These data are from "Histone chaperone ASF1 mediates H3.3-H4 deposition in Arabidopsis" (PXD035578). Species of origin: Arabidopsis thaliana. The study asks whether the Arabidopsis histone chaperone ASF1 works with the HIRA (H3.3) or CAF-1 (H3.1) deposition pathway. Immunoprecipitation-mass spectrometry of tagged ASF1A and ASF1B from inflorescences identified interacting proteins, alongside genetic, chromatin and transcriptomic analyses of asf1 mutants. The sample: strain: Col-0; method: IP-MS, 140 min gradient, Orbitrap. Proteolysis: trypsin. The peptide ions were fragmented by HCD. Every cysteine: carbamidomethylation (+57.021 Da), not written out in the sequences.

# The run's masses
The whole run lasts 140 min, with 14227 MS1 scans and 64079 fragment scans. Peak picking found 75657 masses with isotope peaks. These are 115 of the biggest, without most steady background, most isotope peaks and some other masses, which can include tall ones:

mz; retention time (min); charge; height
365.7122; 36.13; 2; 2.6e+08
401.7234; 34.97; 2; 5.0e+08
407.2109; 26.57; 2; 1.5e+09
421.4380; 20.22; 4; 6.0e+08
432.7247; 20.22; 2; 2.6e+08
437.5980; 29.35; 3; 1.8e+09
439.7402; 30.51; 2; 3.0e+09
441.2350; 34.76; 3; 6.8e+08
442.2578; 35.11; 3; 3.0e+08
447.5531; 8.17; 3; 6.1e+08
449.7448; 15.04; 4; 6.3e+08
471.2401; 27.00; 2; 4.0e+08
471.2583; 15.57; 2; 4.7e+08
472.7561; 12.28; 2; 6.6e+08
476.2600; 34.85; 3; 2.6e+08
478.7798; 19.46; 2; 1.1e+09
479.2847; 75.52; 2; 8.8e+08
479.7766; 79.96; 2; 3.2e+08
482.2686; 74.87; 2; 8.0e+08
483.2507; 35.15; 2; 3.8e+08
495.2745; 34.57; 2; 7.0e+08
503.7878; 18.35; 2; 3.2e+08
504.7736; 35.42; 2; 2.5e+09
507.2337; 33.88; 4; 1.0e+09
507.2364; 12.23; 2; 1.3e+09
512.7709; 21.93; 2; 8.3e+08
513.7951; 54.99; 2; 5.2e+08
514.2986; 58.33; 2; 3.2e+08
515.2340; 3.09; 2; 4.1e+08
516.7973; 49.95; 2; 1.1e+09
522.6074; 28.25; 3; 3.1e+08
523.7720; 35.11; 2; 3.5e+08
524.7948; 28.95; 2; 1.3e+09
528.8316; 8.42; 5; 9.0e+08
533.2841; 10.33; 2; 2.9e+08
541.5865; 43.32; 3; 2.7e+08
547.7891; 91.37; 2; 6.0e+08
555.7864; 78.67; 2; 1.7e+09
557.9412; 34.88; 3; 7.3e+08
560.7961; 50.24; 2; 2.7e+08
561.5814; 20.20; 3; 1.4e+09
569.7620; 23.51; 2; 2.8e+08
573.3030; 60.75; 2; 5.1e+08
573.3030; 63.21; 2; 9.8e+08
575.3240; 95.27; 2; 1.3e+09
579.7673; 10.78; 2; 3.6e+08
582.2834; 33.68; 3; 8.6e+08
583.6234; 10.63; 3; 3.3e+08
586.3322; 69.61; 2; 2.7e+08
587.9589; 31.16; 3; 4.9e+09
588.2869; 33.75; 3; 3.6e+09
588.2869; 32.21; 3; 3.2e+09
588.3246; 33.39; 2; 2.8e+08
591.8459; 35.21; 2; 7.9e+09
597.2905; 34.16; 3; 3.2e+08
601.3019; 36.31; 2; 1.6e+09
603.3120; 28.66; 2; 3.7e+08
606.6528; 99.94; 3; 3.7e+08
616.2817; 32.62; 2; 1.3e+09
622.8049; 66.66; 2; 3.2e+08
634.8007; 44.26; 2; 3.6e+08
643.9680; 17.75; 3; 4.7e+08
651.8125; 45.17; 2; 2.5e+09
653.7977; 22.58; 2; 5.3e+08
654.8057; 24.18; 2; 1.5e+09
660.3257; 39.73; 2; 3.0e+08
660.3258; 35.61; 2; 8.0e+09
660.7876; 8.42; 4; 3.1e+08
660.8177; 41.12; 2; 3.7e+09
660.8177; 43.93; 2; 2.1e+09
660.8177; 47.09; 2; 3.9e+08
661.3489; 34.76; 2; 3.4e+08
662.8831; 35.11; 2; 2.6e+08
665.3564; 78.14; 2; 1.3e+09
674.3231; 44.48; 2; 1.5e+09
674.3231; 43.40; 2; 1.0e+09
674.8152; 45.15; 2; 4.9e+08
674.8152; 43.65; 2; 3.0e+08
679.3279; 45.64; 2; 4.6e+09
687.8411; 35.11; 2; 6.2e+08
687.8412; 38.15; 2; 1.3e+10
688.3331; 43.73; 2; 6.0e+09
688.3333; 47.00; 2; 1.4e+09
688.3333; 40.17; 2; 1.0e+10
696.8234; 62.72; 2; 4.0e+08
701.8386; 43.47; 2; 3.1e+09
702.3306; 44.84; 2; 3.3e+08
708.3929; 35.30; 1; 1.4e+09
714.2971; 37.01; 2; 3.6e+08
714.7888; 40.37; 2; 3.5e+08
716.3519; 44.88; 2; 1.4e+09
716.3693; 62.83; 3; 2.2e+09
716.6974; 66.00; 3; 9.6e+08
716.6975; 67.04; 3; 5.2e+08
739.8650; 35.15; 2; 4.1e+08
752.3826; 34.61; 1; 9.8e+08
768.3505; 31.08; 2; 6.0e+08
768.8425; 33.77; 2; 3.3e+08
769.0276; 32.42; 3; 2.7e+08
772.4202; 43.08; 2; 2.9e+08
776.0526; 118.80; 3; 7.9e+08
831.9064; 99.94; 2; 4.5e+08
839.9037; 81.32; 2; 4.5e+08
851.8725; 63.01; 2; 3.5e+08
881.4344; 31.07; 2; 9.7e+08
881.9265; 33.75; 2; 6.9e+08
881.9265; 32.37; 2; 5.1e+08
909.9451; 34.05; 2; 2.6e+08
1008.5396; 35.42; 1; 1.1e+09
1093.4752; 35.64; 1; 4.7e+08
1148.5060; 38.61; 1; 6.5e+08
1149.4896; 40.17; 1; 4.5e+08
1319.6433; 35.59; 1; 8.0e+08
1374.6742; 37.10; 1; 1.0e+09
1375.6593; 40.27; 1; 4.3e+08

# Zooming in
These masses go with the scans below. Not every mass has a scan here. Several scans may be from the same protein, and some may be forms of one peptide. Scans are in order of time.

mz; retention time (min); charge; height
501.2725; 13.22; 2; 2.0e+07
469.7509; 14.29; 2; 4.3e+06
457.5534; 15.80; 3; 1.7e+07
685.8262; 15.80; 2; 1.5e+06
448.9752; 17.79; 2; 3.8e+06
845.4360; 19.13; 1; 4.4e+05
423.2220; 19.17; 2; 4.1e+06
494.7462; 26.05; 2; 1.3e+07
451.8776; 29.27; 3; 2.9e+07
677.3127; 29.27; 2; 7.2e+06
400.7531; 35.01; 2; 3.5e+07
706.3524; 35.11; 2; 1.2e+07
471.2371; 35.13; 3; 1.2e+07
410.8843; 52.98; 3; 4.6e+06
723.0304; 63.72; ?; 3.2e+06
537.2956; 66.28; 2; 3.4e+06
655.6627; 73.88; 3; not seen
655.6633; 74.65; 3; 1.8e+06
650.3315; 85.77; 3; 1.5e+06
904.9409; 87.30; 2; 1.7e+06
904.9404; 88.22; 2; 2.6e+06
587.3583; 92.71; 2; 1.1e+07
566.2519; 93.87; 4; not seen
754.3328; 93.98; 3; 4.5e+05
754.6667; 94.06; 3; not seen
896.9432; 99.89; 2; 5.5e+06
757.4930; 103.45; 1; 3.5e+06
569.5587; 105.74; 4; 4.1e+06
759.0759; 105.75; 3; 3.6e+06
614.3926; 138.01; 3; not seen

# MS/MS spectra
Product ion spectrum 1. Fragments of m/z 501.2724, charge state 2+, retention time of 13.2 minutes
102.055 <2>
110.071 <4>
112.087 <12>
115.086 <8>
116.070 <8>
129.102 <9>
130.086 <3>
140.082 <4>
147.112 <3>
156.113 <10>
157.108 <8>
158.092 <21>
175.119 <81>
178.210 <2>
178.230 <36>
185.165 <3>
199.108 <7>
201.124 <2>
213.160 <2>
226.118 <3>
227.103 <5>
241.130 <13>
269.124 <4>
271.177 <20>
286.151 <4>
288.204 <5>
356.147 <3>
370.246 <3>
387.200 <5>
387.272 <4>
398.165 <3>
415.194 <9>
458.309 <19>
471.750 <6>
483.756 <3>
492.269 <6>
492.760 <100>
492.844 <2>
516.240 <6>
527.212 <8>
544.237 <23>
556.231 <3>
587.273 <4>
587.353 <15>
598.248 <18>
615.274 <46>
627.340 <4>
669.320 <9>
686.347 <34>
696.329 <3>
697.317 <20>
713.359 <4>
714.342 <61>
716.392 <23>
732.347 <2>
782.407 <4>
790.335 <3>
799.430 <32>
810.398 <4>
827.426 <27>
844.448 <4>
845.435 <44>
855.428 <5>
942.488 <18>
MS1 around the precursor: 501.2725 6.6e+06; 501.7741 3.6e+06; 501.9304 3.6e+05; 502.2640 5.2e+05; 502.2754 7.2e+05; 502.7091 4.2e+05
Assignments:
175.12	y1
288.20	y2
387.27	y3
458.31	y4
587.35	y5
716.39	y6
845.44	y7
286.15	b2
415.19	b3
544.24	b4
615.27	b5
714.34	b6
827.43	b7
157.11	y1-H2O
158.09	y1-NH3
271.18	y2-NH3
370.25	y3-NH3
269.12	b2-NH3
398.17	b3-NH3
527.21	b4-NH3
598.25	b5-NH3
696.33	b6-H2O
697.32	b6-NH3
810.40	b7-NH3
387.20	a3
516.24	a4
686.35	a6
799.43	a7
492.27	prec-H2O^2
492.76	prec-NH3^2
185.17	internal VL-CO
213.16	internal VL
102.06	imm E
112.09	imm R-NH3
What it could be:
- REEEAVLR, probability 0.99

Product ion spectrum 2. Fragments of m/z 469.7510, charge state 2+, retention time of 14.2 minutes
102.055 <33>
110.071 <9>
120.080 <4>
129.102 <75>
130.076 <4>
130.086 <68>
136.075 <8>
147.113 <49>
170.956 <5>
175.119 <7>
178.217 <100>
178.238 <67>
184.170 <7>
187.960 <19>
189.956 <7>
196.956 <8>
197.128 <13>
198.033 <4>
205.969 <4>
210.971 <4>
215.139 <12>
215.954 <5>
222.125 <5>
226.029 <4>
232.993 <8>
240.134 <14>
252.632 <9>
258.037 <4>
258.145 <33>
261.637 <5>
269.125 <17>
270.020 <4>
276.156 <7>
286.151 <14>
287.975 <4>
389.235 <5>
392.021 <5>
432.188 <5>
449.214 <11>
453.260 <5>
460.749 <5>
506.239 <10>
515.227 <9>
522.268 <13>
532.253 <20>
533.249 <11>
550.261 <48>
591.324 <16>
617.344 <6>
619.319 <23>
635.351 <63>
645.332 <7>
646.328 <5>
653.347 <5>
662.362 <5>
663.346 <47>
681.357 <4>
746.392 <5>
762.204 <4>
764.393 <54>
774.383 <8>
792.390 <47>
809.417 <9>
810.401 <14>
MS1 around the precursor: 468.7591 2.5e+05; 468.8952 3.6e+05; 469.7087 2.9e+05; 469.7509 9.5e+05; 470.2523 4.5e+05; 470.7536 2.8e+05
Assignments:
147.11	y1
276.16	y2
389.24	y3
653.35	y5
286.15	b2
449.21	b3
550.26	b4
663.35	b5
792.39	b6
129.10	y1-H2O
130.09	y1-NH3
258.15	y2-H2O
269.13	b2-NH3
432.19	b3-NH3
532.25	b4-H2O
645.33	b5-H2O
774.38	b6-H2O
102.06	a1
522.27	a4
635.35	a5
764.39	a6
460.75	prec-H2O^2
197.13	internal TL-H2O
215.14	internal TL
136.08	imm Y
What it could be:
- ERYTLEK, probability 0.65

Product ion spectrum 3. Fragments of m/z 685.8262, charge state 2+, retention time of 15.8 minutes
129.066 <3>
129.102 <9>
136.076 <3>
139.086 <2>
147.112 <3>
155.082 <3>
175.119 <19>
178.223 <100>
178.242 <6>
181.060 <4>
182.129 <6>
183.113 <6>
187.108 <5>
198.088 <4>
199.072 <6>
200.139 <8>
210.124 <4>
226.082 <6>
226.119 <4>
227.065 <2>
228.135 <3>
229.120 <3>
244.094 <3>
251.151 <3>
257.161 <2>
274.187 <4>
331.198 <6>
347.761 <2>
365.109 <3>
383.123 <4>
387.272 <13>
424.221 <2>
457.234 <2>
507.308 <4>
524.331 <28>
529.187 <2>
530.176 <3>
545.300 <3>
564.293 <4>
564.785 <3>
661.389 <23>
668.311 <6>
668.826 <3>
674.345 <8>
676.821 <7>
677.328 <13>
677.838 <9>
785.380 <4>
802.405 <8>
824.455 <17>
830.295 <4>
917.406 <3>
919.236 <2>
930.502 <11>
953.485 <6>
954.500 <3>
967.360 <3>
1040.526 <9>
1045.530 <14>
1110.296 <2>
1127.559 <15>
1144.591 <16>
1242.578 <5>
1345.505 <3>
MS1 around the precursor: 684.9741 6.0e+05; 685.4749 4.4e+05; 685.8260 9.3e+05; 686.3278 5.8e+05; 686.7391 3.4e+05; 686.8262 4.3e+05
Assignments:
175.12	y1
274.19	y2
387.27	y3
524.33	y4
661.39	y5
331.20	y5^2
824.46	y6
1040.53	y8
1127.56	y9
1242.58	y10
244.09	b2
257.16	y2-NH3
507.31	y4-NH3
226.08	b2-H2O
227.07	b2-NH3
529.19	b5-H2O
530.18	b5-NH3
830.30	b7-NH3
967.36	b8-NH3
676.82	prec-H2O^2
136.08	imm Y
What it could be:
- QDSSEYHHLVR, probability 0.99

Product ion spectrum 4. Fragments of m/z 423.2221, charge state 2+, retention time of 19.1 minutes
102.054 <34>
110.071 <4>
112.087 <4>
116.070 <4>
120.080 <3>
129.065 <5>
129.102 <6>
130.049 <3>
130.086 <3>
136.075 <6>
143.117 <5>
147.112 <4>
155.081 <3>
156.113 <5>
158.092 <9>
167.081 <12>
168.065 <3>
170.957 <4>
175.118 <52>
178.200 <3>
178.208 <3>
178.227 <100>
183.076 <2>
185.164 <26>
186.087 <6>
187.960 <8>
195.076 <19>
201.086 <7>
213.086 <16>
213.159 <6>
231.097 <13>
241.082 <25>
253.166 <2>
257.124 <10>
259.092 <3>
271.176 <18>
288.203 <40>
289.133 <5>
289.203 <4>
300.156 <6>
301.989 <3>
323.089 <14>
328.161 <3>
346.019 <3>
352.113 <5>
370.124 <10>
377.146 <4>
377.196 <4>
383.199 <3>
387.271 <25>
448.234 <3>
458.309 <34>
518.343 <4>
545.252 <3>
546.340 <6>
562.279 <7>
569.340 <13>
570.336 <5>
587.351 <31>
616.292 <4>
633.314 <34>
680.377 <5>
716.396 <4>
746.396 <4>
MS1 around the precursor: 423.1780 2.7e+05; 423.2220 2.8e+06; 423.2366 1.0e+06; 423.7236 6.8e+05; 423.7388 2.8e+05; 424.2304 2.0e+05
Against scan 1, this peptide measures about 156.10 Da lighter. Recurring here: scan 1's y1, y2, y3, y4, y5 and y6. Moved by the same mass: that scan's b3 to 259.09 (b2 here).
Assignments:
175.12	y1
288.20	y2
387.27	y3
458.31	y4
587.35	y5
716.40	y6
259.09	b2
158.09	y1-NH3
271.18	y2-NH3
569.34	y5-H2O
241.08	b2-H2O
370.12	b3-H2O
102.05	a1
231.10	a2
183.08	internal EA-H2O
201.09	internal EA
300.16	internal EAV
112.09	imm R-NH3
What it could be:
- EEEAVLR, probability 0.98
Further peaks fit a co-eluting peptide: VIANAAMR (2+, m/z 423.24): b2 213.16, y3 377.20, y4 448.23, y5 562.28, y6 633.31, y7 746.40

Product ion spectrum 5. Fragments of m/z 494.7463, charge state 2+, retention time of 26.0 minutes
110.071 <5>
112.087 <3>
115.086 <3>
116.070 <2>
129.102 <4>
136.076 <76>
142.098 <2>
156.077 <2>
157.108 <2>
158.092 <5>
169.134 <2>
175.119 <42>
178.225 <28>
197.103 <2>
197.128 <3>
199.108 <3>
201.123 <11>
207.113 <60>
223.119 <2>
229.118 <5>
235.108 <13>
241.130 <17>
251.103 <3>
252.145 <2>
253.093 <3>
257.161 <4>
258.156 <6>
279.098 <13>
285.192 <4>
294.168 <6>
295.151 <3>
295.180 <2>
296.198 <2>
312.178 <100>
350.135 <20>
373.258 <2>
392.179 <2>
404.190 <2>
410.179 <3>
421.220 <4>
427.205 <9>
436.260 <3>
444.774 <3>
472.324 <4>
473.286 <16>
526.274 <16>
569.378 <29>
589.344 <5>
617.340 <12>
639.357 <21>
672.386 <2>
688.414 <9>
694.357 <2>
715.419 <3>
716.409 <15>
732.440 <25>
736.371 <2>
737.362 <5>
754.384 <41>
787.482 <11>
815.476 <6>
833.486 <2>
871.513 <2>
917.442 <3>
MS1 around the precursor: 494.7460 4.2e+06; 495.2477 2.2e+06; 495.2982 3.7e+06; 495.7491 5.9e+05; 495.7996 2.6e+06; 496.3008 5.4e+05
Assignments:
175.12	y1
312.18	y2
427.21	y3
526.27	y4
639.36	y5
754.38	y6
917.44	y7
235.11	b2
350.14	b3
157.11	y1-H2O
158.09	y1-NH3
294.17	y2-H2O
295.15	y2-NH3
410.18	y3-NH3
736.37	y6-H2O
737.36	y6-NH3
207.11	a2
201.12	internal DL-CO
229.12	internal DL
251.10	internal YD-CO
253.09	internal DH
279.10	internal YD
392.18	internal YDL
110.07	imm H
112.09	imm R-NH3
136.08	imm Y
What it could be:
- AYDLVDHR, probability 0.99
Further peaks fit a co-eluting peptide: TRYPVVVR (2+, m/z 495.30): b2 258.16, y3 373.26, b3 421.22, y4 472.32, y5 569.38, b5 617.34, b6 716.41, y6 732.44, b7 815.48

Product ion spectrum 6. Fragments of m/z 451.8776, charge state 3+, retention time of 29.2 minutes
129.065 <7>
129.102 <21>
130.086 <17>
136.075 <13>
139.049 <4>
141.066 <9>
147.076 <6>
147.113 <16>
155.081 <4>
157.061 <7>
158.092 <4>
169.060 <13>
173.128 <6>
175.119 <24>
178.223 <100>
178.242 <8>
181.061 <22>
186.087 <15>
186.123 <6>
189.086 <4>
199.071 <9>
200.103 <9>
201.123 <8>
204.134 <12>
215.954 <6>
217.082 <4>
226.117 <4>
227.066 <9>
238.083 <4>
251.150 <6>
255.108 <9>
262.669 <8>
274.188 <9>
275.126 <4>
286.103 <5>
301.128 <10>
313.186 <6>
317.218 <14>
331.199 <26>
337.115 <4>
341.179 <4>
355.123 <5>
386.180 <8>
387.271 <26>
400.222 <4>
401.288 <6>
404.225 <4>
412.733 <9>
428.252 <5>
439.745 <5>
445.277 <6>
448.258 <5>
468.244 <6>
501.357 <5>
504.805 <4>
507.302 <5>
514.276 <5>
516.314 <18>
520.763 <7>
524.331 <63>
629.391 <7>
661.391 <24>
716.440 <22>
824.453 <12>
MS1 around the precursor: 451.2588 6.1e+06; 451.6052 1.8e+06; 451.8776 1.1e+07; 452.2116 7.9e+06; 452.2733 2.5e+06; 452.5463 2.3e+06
Against scan 3, the neutral mass is about 17.03 Da lighter. Recurring here: scan 3's y1, y2, y3, y4, y5, y5^2 and y6. Shifted by that mass: that scan's b2 to 227.07.
Assignments:
175.12	y1
274.19	y2
387.27	y3
524.33	y4
262.67	y4^2
661.39	y5
331.20	y5^2
824.45	y6
412.73	y6^2
520.76	y8^2
227.07	b2
158.09	y1-NH3
507.30	y4-NH3
468.24	y7-H2O^2
199.07	a2
286.10	a3
136.08	imm Y
What it could be:
- [Gln->pyro-Glu]-QDSSEYHHLVR, probability 0.99

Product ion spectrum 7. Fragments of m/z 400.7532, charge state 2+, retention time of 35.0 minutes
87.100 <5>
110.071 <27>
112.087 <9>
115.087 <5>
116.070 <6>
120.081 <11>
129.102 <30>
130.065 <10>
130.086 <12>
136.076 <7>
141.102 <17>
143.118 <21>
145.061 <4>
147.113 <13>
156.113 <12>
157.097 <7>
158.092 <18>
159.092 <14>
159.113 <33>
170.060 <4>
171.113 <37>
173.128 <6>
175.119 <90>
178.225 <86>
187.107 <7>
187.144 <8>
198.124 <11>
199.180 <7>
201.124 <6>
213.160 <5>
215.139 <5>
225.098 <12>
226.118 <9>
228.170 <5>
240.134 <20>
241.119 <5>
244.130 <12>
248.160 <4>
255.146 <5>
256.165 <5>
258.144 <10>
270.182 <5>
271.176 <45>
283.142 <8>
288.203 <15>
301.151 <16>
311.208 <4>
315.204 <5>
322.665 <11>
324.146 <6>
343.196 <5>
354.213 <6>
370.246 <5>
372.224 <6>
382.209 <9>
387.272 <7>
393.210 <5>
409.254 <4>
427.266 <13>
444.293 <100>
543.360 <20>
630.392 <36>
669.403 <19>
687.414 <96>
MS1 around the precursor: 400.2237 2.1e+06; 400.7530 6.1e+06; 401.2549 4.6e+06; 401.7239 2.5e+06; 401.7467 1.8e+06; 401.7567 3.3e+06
Assignments:
175.12	y1
288.20	y2
387.27	y3
444.29	y4
543.36	y5
630.39	y6
687.41	y7
171.11	b2
258.14	b3
158.09	y1-NH3
271.18	y2-NH3
370.25	y3-NH3
427.27	y4-NH3
669.40	y7-H2O
240.13	b3-H2O
143.12	a2
129.10	internal VG-CO
145.06	internal GS
157.10	internal VG
159.11	internal SV-CO
187.11	internal SV
213.16	internal VL
226.12	internal GSV-H2O
244.13	internal GSV
256.17	internal VGV
270.18	internal GVL
301.15	internal GSVG
343.20	internal SVGV
112.09	imm R-NH3
What it could be:
- LGSVGVLR, probability 0.99

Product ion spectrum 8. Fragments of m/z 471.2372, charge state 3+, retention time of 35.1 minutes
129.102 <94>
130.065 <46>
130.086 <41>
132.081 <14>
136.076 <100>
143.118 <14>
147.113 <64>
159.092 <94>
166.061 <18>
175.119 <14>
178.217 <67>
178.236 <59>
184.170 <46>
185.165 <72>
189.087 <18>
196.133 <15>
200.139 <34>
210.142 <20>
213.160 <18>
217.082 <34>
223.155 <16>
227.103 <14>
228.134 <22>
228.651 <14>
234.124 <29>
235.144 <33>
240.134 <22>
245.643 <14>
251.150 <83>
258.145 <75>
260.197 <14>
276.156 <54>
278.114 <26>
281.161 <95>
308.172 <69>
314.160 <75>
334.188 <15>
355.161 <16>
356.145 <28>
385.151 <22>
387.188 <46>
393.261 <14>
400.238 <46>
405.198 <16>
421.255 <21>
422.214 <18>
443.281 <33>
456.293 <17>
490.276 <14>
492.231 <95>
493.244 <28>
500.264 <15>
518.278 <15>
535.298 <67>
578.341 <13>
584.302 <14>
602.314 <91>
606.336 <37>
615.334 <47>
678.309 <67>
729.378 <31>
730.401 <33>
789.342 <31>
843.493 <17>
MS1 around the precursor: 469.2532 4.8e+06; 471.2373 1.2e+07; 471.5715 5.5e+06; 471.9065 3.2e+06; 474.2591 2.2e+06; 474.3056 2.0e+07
Assignments:
147.11	y1
276.16	y2
405.20	y3
492.23	y4
678.31	y5
251.15	b2
308.17	b3
421.26	b4
535.30	b5
606.34	b6
129.10	y1-H2O
130.09	y1-NH3
258.15	y2-H2O
387.19	y3-H2O
789.34	y6-NH3
518.28	b5-NH3
223.16	a2
393.26	a4
578.34	a6
422.21	internal HGLN
159.09	imm W
What it could be:
- LHGLNAQWSEEK, probability 0.99

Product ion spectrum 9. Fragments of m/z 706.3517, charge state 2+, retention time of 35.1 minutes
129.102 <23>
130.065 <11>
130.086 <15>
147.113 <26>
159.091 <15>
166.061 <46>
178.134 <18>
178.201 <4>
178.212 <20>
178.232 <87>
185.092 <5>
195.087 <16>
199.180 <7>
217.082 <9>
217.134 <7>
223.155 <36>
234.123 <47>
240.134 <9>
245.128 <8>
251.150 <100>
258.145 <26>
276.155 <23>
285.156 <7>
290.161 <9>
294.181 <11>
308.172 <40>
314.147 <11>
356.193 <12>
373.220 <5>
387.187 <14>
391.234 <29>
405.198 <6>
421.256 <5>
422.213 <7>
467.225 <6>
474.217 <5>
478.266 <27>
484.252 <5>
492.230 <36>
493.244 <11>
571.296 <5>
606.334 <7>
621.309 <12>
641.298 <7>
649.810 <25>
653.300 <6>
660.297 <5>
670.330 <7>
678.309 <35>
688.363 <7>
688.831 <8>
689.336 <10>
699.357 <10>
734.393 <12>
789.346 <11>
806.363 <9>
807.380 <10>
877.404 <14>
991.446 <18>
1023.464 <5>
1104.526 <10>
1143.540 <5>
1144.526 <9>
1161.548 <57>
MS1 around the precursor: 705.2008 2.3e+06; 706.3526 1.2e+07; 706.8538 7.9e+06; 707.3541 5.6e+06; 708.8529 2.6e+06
The same neutral mass as scan 8, at another charge and at about the same time. Recurring here: that scan's b3, b4, b6, y1, y2, y3, y4 and y5.
Assignments:
147.11	y1
276.16	y2
405.20	y3
492.23	y4
678.31	y5
806.36	y6
877.40	y7
991.45	y8
1104.53	y9
1161.55	y10
649.81	y11^2
251.15	b2
308.17	b3
421.26	b4
606.33	b6
734.39	b7
129.10	y1-H2O
130.09	y1-NH3
258.15	y2-H2O
387.19	y3-H2O
474.22	y4-H2O
660.30	y5-H2O
789.35	y6-NH3
1143.54	y10-H2O
1144.53	y10-NH3
641.30	y11-NH3^2
290.16	b3-H2O
223.16	a2
195.09	internal HG
217.08	internal SE
285.16	internal GLN
314.15	internal NAQ
356.19	internal GLNA
422.21	internal HGLN
159.09	imm W
What it could be:
- LHGLNAQWSEEK, probability 0.99

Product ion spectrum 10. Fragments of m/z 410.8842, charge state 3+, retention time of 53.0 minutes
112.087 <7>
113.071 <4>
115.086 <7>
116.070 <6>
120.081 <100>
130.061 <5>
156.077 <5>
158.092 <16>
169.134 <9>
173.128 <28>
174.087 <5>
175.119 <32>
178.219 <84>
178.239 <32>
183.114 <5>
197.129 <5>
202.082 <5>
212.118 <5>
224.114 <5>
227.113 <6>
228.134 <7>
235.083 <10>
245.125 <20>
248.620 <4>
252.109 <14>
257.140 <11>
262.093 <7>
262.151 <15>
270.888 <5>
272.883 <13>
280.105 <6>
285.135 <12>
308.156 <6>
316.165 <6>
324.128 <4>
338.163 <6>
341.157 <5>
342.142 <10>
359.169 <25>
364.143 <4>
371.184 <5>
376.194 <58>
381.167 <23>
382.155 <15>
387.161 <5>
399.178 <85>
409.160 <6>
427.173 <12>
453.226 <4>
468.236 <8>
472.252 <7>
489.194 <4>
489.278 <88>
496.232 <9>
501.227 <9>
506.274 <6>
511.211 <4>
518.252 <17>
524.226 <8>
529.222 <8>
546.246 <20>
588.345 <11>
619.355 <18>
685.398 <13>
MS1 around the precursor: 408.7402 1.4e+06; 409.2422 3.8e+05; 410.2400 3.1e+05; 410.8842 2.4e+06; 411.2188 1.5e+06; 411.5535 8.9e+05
Assignments:
175.12	y1
262.15	y2
376.19	y3
489.28	y4
588.35	y5
685.40	y6
399.18	b3
546.25	b4
158.09	y1-NH3
245.13	y2-NH3
359.17	y3-NH3
472.25	y4-NH3
381.17	b3-H2O
382.16	b3-NH3
529.22	b4-NH3
371.18	a3
518.25	a4
169.13	internal PV-CO
174.09	internal NS-CO
197.13	internal PV
202.08	internal NS
224.11	internal NH-CO
228.13	internal LN
252.11	internal NH
257.14	internal HF-CO
285.14	internal HF
496.23	internal NHFP
112.09	imm R-NH3
120.08	imm F
What it could be:
- FNHFPVLNSR, probability 0.99

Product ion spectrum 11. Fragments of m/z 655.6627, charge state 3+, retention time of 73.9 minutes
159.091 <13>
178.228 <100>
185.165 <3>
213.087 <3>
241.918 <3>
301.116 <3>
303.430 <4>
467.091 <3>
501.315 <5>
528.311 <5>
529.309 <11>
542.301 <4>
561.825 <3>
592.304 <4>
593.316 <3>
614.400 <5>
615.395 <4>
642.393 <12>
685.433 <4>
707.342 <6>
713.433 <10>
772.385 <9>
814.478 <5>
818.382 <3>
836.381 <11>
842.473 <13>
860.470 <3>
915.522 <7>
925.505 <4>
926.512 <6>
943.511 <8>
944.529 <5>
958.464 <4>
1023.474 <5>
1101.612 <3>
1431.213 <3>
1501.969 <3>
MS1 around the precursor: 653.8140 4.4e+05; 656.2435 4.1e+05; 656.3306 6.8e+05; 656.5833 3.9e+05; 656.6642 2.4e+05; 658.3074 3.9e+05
Assignments:
707.34	y6
836.38	y7
529.31	b5
642.39	b6
713.43	b7
842.47	b8
943.51	b9
528.31	y5-CH4SO
772.39	y7-CH4SO
818.38	y7-H2O
958.46	y8-CH4SO
925.51	b9-H2O
501.32	a5
614.40	a6
685.43	a7
814.48	a8
915.52	a9
301.12	internal DGQ
159.09	imm W
What it could be:
- RTGTIIAETWEDGQM[Oxidation]LK, probability 0.99

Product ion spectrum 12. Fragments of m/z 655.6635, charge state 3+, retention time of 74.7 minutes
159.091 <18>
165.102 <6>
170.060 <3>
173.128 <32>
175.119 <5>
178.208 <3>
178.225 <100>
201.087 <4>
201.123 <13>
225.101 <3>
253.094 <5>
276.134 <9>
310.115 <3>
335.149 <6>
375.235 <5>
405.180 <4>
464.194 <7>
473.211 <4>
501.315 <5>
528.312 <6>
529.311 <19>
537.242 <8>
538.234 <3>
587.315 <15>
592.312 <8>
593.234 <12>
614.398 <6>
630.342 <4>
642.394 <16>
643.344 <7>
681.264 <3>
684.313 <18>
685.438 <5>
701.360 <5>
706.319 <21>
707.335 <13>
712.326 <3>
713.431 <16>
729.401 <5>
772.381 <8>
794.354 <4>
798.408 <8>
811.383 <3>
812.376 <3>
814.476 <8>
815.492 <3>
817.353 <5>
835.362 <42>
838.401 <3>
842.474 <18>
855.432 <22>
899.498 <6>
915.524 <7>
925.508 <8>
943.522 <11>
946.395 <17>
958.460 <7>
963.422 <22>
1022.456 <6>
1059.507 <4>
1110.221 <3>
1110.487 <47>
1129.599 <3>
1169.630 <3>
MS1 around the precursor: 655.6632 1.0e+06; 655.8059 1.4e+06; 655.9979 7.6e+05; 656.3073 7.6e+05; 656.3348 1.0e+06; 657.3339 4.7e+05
The same precursor as scan 11. Shared peaks include scan 11's b5, b6, b7, b8, b9 and y6.
Assignments:
592.31	y5
707.34	y6
1022.46	y8
529.31	b5
642.39	b6
713.43	b7
842.47	b8
943.52	b9
1129.60	b10
528.31	y5-CH4SO
643.34	y6-CH4SO
772.38	y7-CH4SO
958.46	y8-CH4SO
1059.51	y9-CH4SO
925.51	b9-H2O
501.32	a5
614.40	a6
685.44	a7
814.48	a8
915.52	a9
159.09	imm W
What it could be:
- RTGTIIAETWEDGQM[Oxidation]LK, probability 0.99

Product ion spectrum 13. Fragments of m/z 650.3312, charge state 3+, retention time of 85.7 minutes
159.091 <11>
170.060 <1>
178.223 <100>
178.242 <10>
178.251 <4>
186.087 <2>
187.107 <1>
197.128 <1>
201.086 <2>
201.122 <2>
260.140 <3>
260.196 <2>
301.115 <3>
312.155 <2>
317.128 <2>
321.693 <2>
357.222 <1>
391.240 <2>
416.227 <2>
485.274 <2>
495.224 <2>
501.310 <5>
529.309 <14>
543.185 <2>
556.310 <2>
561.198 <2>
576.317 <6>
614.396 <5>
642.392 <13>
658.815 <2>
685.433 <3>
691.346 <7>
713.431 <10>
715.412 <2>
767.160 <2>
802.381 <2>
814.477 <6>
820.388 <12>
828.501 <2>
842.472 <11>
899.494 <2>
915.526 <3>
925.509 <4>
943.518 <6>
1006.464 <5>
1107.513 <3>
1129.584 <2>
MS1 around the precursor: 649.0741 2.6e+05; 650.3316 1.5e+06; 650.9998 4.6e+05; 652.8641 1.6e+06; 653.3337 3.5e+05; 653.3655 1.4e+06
Compared with scan 11, this peptide measures about 15.99 Da lighter. The peaks in common include that scan's b5, b6, b7, b8 and b9. Shifted by that mass: that scan's y6 to 691.35, y7 to 820.39.
Assignments:
260.20	y2
391.24	y3
576.32	y5
691.35	y6
820.39	y7
1006.46	y8
1107.51	y9
416.23	b4
529.31	b5
642.39	b6
713.43	b7
357.22	b7^2
842.47	b8
943.52	b9
802.38	y7-H2O
495.22	y8-NH3^2
925.51	b9-H2O
614.40	a6
685.43	a7
814.48	a8
915.53	a9
186.09	internal GQ
201.09	internal AE
301.12	internal DGQ
317.13	internal GQM
159.09	imm W
What it could be:
- RTGTIIAETWEDGQMLK, probability 0.99

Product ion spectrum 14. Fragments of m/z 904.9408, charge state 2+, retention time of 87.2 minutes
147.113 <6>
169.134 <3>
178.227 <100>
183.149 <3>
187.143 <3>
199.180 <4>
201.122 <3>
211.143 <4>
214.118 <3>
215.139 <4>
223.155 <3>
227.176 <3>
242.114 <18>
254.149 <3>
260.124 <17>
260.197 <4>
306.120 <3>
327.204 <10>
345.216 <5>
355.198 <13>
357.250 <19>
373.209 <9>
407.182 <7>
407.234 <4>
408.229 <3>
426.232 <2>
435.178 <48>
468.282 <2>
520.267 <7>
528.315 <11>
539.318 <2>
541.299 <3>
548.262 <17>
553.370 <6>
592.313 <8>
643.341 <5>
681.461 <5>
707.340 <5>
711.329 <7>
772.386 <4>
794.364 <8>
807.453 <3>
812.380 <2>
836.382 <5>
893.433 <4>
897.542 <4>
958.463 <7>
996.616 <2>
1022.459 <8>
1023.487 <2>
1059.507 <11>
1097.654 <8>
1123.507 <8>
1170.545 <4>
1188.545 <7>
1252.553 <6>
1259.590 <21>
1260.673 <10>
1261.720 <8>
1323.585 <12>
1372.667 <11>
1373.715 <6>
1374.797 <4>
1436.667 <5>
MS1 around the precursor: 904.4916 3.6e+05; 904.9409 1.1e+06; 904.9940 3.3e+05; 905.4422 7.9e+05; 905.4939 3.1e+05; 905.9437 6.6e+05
Relative to scan 11, this peptide measures about 156.10 Da lighter. Shared peaks include that scan's y6 and y7. Shifted by that mass: that scan's b5 to 373.21 (b4 here).
Assignments:
147.11	y1
260.20	y2
407.23	y3
592.31	y5
707.34	y6
836.38	y7
1022.46	y8
1123.51	y9
1252.55	y10
1323.59	y11
1436.67	y12
260.12	b3
373.21	b4
528.32	y5-CH4SO
643.34	y6-CH4SO
772.39	y7-CH4SO
958.46	y8-CH4SO
1059.51	y9-CH4SO
1188.55	y10-CH4SO
1259.59	y11-CH4SO
1372.67	y12-CH4SO
242.11	b3-H2O
355.20	b4-H2O
468.28	b5-H2O
539.32	b6-H2O
345.22	a4
What it could be:
- TGTIIAETWEDGQM[Oxidation]LK, probability 0.99

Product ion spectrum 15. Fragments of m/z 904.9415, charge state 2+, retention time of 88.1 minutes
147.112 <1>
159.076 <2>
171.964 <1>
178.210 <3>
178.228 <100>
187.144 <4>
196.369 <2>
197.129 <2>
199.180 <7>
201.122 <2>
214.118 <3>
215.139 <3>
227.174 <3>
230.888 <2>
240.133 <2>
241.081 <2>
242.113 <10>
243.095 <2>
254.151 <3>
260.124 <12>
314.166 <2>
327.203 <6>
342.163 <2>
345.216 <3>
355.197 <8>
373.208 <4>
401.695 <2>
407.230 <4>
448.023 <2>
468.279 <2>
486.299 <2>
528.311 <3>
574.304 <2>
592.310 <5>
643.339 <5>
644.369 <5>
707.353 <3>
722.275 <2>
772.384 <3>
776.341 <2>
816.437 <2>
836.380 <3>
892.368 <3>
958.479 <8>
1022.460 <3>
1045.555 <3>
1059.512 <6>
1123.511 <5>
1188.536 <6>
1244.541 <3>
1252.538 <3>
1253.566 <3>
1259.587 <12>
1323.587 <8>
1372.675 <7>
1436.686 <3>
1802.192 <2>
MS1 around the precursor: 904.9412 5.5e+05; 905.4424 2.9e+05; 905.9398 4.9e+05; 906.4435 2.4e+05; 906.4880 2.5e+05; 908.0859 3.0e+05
Same precursor as scan 14. Shared peaks include scan 14's y3, y5, y7, y8, y9, y10, y11 and y12.
Assignments:
147.11	y1
407.23	y3
592.31	y5
836.38	y7
1022.46	y8
1123.51	y9
1252.54	y10
1323.59	y11
1436.69	y12
159.08	b2
260.12	b3
373.21	b4
486.30	b5
528.31	y5-CH4SO
643.34	y6-CH4SO
772.38	y7-CH4SO
1059.51	y9-CH4SO
1259.59	y11-CH4SO
1372.68	y12-CH4SO
242.11	b3-H2O
355.20	b4-H2O
468.28	b5-H2O
What it could be:
- TGTIIAETWEDGQM[Oxidation]LK, probability 0.99

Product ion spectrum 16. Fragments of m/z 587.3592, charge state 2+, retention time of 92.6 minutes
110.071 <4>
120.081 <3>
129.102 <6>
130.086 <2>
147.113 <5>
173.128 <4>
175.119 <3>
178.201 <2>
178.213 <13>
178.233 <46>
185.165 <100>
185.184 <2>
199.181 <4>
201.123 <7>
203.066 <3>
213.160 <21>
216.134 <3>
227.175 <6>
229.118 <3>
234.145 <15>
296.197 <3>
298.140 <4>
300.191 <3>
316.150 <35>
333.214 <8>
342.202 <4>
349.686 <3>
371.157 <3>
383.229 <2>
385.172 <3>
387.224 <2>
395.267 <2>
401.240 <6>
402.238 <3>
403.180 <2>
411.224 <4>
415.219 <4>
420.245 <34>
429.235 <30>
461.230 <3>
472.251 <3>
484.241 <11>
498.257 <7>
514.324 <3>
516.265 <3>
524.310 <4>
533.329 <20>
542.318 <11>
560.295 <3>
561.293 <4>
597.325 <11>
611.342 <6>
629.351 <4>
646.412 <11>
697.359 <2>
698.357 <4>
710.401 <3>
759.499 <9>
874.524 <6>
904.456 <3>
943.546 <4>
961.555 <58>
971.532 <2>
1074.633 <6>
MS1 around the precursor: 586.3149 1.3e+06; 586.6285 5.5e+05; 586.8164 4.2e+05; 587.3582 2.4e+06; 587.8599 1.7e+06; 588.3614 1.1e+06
Assignments:
147.11	y1
234.15	y2
333.21	y3
420.25	y4
533.33	y5
646.41	y6
759.50	y7
874.52	y8
961.56	y9
1074.63	y10
213.16	b2
300.19	b3
415.22	b4
129.10	y1-H2O
130.09	y1-NH3
216.13	y2-H2O
402.24	y4-H2O
943.55	y9-H2O
185.17	a2
387.22	a4
173.13	internal IS-CO
199.18	internal LL-CO
201.12	internal IS
203.07	internal SD
227.18	internal LL
229.12	internal DL
298.14	internal ISD-H2O
316.15	internal ISD
342.20	internal DLL
429.24	internal ISDL
What it could be:
- VISDLLISVSK, probability 0.99

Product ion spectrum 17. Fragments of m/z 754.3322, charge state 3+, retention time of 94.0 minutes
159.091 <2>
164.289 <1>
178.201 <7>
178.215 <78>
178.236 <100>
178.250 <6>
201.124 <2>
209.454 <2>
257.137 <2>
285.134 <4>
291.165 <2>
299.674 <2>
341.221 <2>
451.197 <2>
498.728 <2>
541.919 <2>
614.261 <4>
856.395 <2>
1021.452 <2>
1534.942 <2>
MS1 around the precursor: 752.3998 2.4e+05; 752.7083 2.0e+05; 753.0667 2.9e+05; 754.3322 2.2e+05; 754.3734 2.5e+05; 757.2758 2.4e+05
Assignments:
291.17	y3
451.20	y4
614.26	y5
856.40	y7
285.13	b2
257.14	a2
What it could be:
- FHIDM[Oxidation]HTFCTVLEYCSGK, probability 0.90

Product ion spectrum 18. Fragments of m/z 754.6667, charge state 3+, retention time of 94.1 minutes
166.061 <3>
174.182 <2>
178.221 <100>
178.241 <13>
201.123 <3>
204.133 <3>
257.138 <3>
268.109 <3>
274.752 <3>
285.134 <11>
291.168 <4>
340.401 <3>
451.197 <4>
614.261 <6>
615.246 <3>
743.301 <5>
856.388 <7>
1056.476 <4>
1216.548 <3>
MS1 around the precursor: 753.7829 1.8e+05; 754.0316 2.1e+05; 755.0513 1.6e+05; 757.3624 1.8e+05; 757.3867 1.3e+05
Assignments:
204.13	y2
291.17	y3
451.20	y4
614.26	y5
743.30	y6
856.39	y7
1216.55	y10
285.13	b2
257.14	a2
What it could be:
- FHIDM[Oxidation]HTFCTVLEYCSGK selected as M+1, probability 0.90

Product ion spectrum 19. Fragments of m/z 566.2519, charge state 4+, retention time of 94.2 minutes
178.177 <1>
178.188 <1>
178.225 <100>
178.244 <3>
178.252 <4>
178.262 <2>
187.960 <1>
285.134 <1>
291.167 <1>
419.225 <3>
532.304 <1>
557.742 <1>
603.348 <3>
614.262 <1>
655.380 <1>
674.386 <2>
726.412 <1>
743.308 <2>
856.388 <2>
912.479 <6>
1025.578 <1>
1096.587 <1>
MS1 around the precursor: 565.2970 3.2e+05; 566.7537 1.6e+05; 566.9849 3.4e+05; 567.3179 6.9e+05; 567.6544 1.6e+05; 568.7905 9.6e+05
Assignments:
291.17	y3
614.26	y5
743.31	y6
856.39	y7
285.13	b2
What it could be:
- FHIDM[Oxidation]HTFCTVLEYCSGK selected as M+1, probability 0.90

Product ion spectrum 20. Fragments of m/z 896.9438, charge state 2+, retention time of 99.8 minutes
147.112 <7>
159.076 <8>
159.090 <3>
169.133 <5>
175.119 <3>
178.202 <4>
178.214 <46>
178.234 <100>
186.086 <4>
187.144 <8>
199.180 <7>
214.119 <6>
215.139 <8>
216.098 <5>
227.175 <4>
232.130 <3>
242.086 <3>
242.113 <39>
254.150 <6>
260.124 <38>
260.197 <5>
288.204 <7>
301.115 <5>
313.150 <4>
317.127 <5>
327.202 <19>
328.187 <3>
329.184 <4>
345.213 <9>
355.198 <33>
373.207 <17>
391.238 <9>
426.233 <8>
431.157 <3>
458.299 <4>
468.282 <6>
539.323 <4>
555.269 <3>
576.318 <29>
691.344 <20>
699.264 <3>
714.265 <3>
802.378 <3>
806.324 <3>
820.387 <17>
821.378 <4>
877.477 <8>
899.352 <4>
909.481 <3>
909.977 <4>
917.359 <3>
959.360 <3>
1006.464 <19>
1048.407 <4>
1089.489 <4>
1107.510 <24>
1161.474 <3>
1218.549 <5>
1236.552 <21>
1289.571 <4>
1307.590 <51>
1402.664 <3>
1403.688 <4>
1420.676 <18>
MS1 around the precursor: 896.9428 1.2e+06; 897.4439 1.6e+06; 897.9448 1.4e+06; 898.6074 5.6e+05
Relative to scan 14, this peptide measures about 15.99 Da lighter. Shared peaks include that scan's b3, b4, y1 and y2. Moved by the same mass: that scan's y3 to 391.24, y5 to 576.32, y6 to 691.34, y7 to 820.39, y8 to 1006.46.
Assignments:
147.11	y1
260.20	y2
391.24	y3
576.32	y5
691.34	y6
820.39	y7
1006.46	y8
1107.51	y9
1236.55	y10
1307.59	y11
1420.68	y12
159.08	b2
260.12	b3
373.21	b4
802.38	y7-H2O
1218.55	y10-H2O
1289.57	y11-H2O
242.11	b3-H2O
355.20	b4-H2O
468.28	b5-H2O
539.32	b6-H2O
232.13	a3
345.21	a4
186.09	internal GQ
187.14	internal TI-CO
199.18	internal II-CO
215.14	internal TI
227.18	internal II
301.12	internal DGQ
317.13	internal GQM
431.16	internal WED
159.09	imm W
What it could be:
- TGTIIAETWEDGQMLK, probability 0.99

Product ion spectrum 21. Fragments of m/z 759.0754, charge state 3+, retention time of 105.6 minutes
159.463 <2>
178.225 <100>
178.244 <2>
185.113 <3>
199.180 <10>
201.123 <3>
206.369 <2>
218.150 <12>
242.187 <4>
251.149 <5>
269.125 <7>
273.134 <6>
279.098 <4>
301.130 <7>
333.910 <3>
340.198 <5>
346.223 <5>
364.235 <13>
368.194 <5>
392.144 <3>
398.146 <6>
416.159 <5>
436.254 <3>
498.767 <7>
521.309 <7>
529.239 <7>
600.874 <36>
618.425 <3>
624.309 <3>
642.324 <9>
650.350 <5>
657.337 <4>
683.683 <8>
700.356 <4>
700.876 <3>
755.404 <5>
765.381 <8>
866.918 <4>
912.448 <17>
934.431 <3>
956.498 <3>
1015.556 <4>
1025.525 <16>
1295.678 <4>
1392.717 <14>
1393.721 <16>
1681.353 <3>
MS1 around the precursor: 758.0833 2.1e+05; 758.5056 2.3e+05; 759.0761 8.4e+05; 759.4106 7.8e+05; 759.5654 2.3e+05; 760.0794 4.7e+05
Assignments:
218.15	y2
521.31	y5
650.35	y6
765.38	y7
912.45	y8
1025.53	y9
1295.68	y12
1392.72	y13
956.50	y17^2
683.68	y18^3
364.24	b3
642.32	b5
755.40	b6
201.12	y2-NH3
346.22	b3-H2O
624.31	b5-H2O
199.18	a2
269.13	internal PGN
368.19	internal PGNV
392.14	internal FDE
416.16	internal HYD
529.24	internal IHYD
1393.72	y13+i
What it could be:
- IIHYDLKPGNVLFDEFGVAK, probability 0.99

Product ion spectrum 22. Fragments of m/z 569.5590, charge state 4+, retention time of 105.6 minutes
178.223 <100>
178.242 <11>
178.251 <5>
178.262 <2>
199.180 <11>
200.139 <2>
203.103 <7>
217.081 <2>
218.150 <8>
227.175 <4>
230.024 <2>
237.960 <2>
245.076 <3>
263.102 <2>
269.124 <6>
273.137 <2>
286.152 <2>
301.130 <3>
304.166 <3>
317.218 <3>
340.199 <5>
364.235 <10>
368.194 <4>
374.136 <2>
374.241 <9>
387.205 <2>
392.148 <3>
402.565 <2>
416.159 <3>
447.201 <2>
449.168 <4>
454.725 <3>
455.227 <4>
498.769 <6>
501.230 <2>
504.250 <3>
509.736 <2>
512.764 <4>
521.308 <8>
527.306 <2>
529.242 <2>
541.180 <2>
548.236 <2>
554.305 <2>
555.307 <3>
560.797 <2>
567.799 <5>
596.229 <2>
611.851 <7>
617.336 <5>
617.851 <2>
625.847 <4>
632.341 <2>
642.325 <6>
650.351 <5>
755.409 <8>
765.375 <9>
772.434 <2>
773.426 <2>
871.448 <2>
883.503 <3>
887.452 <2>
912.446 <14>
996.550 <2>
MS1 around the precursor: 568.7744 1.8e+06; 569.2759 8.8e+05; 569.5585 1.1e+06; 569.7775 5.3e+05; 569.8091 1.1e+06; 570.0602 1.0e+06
Same neutral mass as scan 21, at another charge and at about the same time. Recurring here: that scan's b3, b5, b6, y2, y5, y6, y7 and y8.
Assignments:
218.15	y2
317.22	y3
374.24	y4
521.31	y5
650.35	y6
765.38	y7
912.45	y8
227.18	b2
364.24	b3
642.33	b5
755.41	b6
883.50	b7
625.85	b11^2
200.14	y2-H2O
632.34	y6-H2O
567.80	b10-NH3^2
617.34	b11-NH3^2
199.18	a2
269.12	internal PGN
304.17	internal FGV
368.19	internal PGNV
374.14	internal FDE-H2O
392.15	internal FDE
416.16	internal HYD
449.17	internal DEFG
529.24	internal IHYD
What it could be:
- IIHYDLKPGNVLFDEFGVAK, probability 0.99

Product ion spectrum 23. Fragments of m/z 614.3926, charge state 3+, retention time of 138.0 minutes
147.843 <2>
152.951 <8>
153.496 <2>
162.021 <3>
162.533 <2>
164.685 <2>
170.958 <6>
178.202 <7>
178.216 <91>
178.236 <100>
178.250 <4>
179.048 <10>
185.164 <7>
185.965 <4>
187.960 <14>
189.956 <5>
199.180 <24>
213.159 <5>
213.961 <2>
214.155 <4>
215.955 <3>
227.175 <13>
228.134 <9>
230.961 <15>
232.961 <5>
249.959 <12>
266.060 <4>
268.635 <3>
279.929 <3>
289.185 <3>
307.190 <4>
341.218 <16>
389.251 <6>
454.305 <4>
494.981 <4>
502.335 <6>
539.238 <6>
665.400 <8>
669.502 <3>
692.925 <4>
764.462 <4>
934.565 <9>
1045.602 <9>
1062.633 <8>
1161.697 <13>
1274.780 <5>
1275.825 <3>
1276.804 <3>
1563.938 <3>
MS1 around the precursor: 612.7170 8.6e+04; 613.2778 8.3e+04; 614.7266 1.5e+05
Assignments:
389.25	y3
502.34	y4
665.40	y5
764.46	y6
934.57	y8
1062.63	y9
1161.70	y10
1274.78	y11
227.18	b2
1045.60	y9-NH3
199.18	a2
341.22	internal IVQ
454.31	internal IIVQ
What it could be:
- IIIVQIVQGLVYLNKK, probability 0.99

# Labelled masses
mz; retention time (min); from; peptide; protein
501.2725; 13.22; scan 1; REEEAVLR; TOUSLED
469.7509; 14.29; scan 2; ERYTLEK (uncertain); TOUSLED, if the peptide is right
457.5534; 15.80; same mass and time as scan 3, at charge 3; QDSSEYHHLVR; TOUSLED
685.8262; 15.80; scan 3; QDSSEYHHLVR; TOUSLED
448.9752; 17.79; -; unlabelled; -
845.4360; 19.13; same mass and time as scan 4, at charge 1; EEEAVLR; TOUSLED
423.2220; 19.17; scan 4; EEEAVLR; TOUSLED
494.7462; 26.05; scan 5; AYDLVDHR; TOUSLED
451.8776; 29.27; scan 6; [Gln->pyro-Glu]-QDSSEYHHLVR; TOUSLED
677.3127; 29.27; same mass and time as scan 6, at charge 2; [Gln->pyro-Glu]-QDSSEYHHLVR; TOUSLED
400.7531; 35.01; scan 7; LGSVGVLR; TOUSLED
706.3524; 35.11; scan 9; LHGLNAQWSEEK; TOUSLED
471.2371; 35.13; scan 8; LHGLNAQWSEEK; TOUSLED
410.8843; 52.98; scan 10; FNHFPVLNSR; TOUSLED
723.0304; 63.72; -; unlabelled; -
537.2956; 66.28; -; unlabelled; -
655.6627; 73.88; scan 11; RTGTIIAETWEDGQM[Oxidation]LK; TOUSLED
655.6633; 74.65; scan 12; RTGTIIAETWEDGQM[Oxidation]LK; TOUSLED
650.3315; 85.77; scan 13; RTGTIIAETWEDGQMLK; TOUSLED
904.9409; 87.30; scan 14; TGTIIAETWEDGQM[Oxidation]LK; TOUSLED
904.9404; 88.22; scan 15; TGTIIAETWEDGQM[Oxidation]LK; TOUSLED
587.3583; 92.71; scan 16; VISDLLISVSK; TOUSLED
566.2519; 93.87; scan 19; FHIDM[Oxidation]HTFCTVLEYCSGK selected as M+1; TOUSLED
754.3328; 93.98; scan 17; FHIDM[Oxidation]HTFCTVLEYCSGK; TOUSLED
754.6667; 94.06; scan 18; FHIDM[Oxidation]HTFCTVLEYCSGK selected as M+1; TOUSLED
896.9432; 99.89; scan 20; TGTIIAETWEDGQMLK; TOUSLED
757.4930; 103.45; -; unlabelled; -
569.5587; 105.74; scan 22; IIHYDLKPGNVLFDEFGVAK; TOUSLED
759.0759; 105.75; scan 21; IIHYDLKPGNVLFDEFGVAK; TOUSLED
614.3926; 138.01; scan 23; IIIVQIVQGLVYLNKK; TOUSLED

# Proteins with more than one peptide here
- Scans 1, 3, 4, 5, 6, 7, 8, 9, 10, 11, 12, 13, 14, 15, 16, 17, 18, 19, 20, 21, 22 and 23: 13 peptides of Serine/threonine-protein kinase TOUSLED (TOUSLED, Q39238). These scans cover residues 221-231, 254-264, 281-304, 365-372, 399-408, 426-433, 439-450, 480-497, 516-531 and 535-554 of its 688 residues. Scan 2 may belong here too.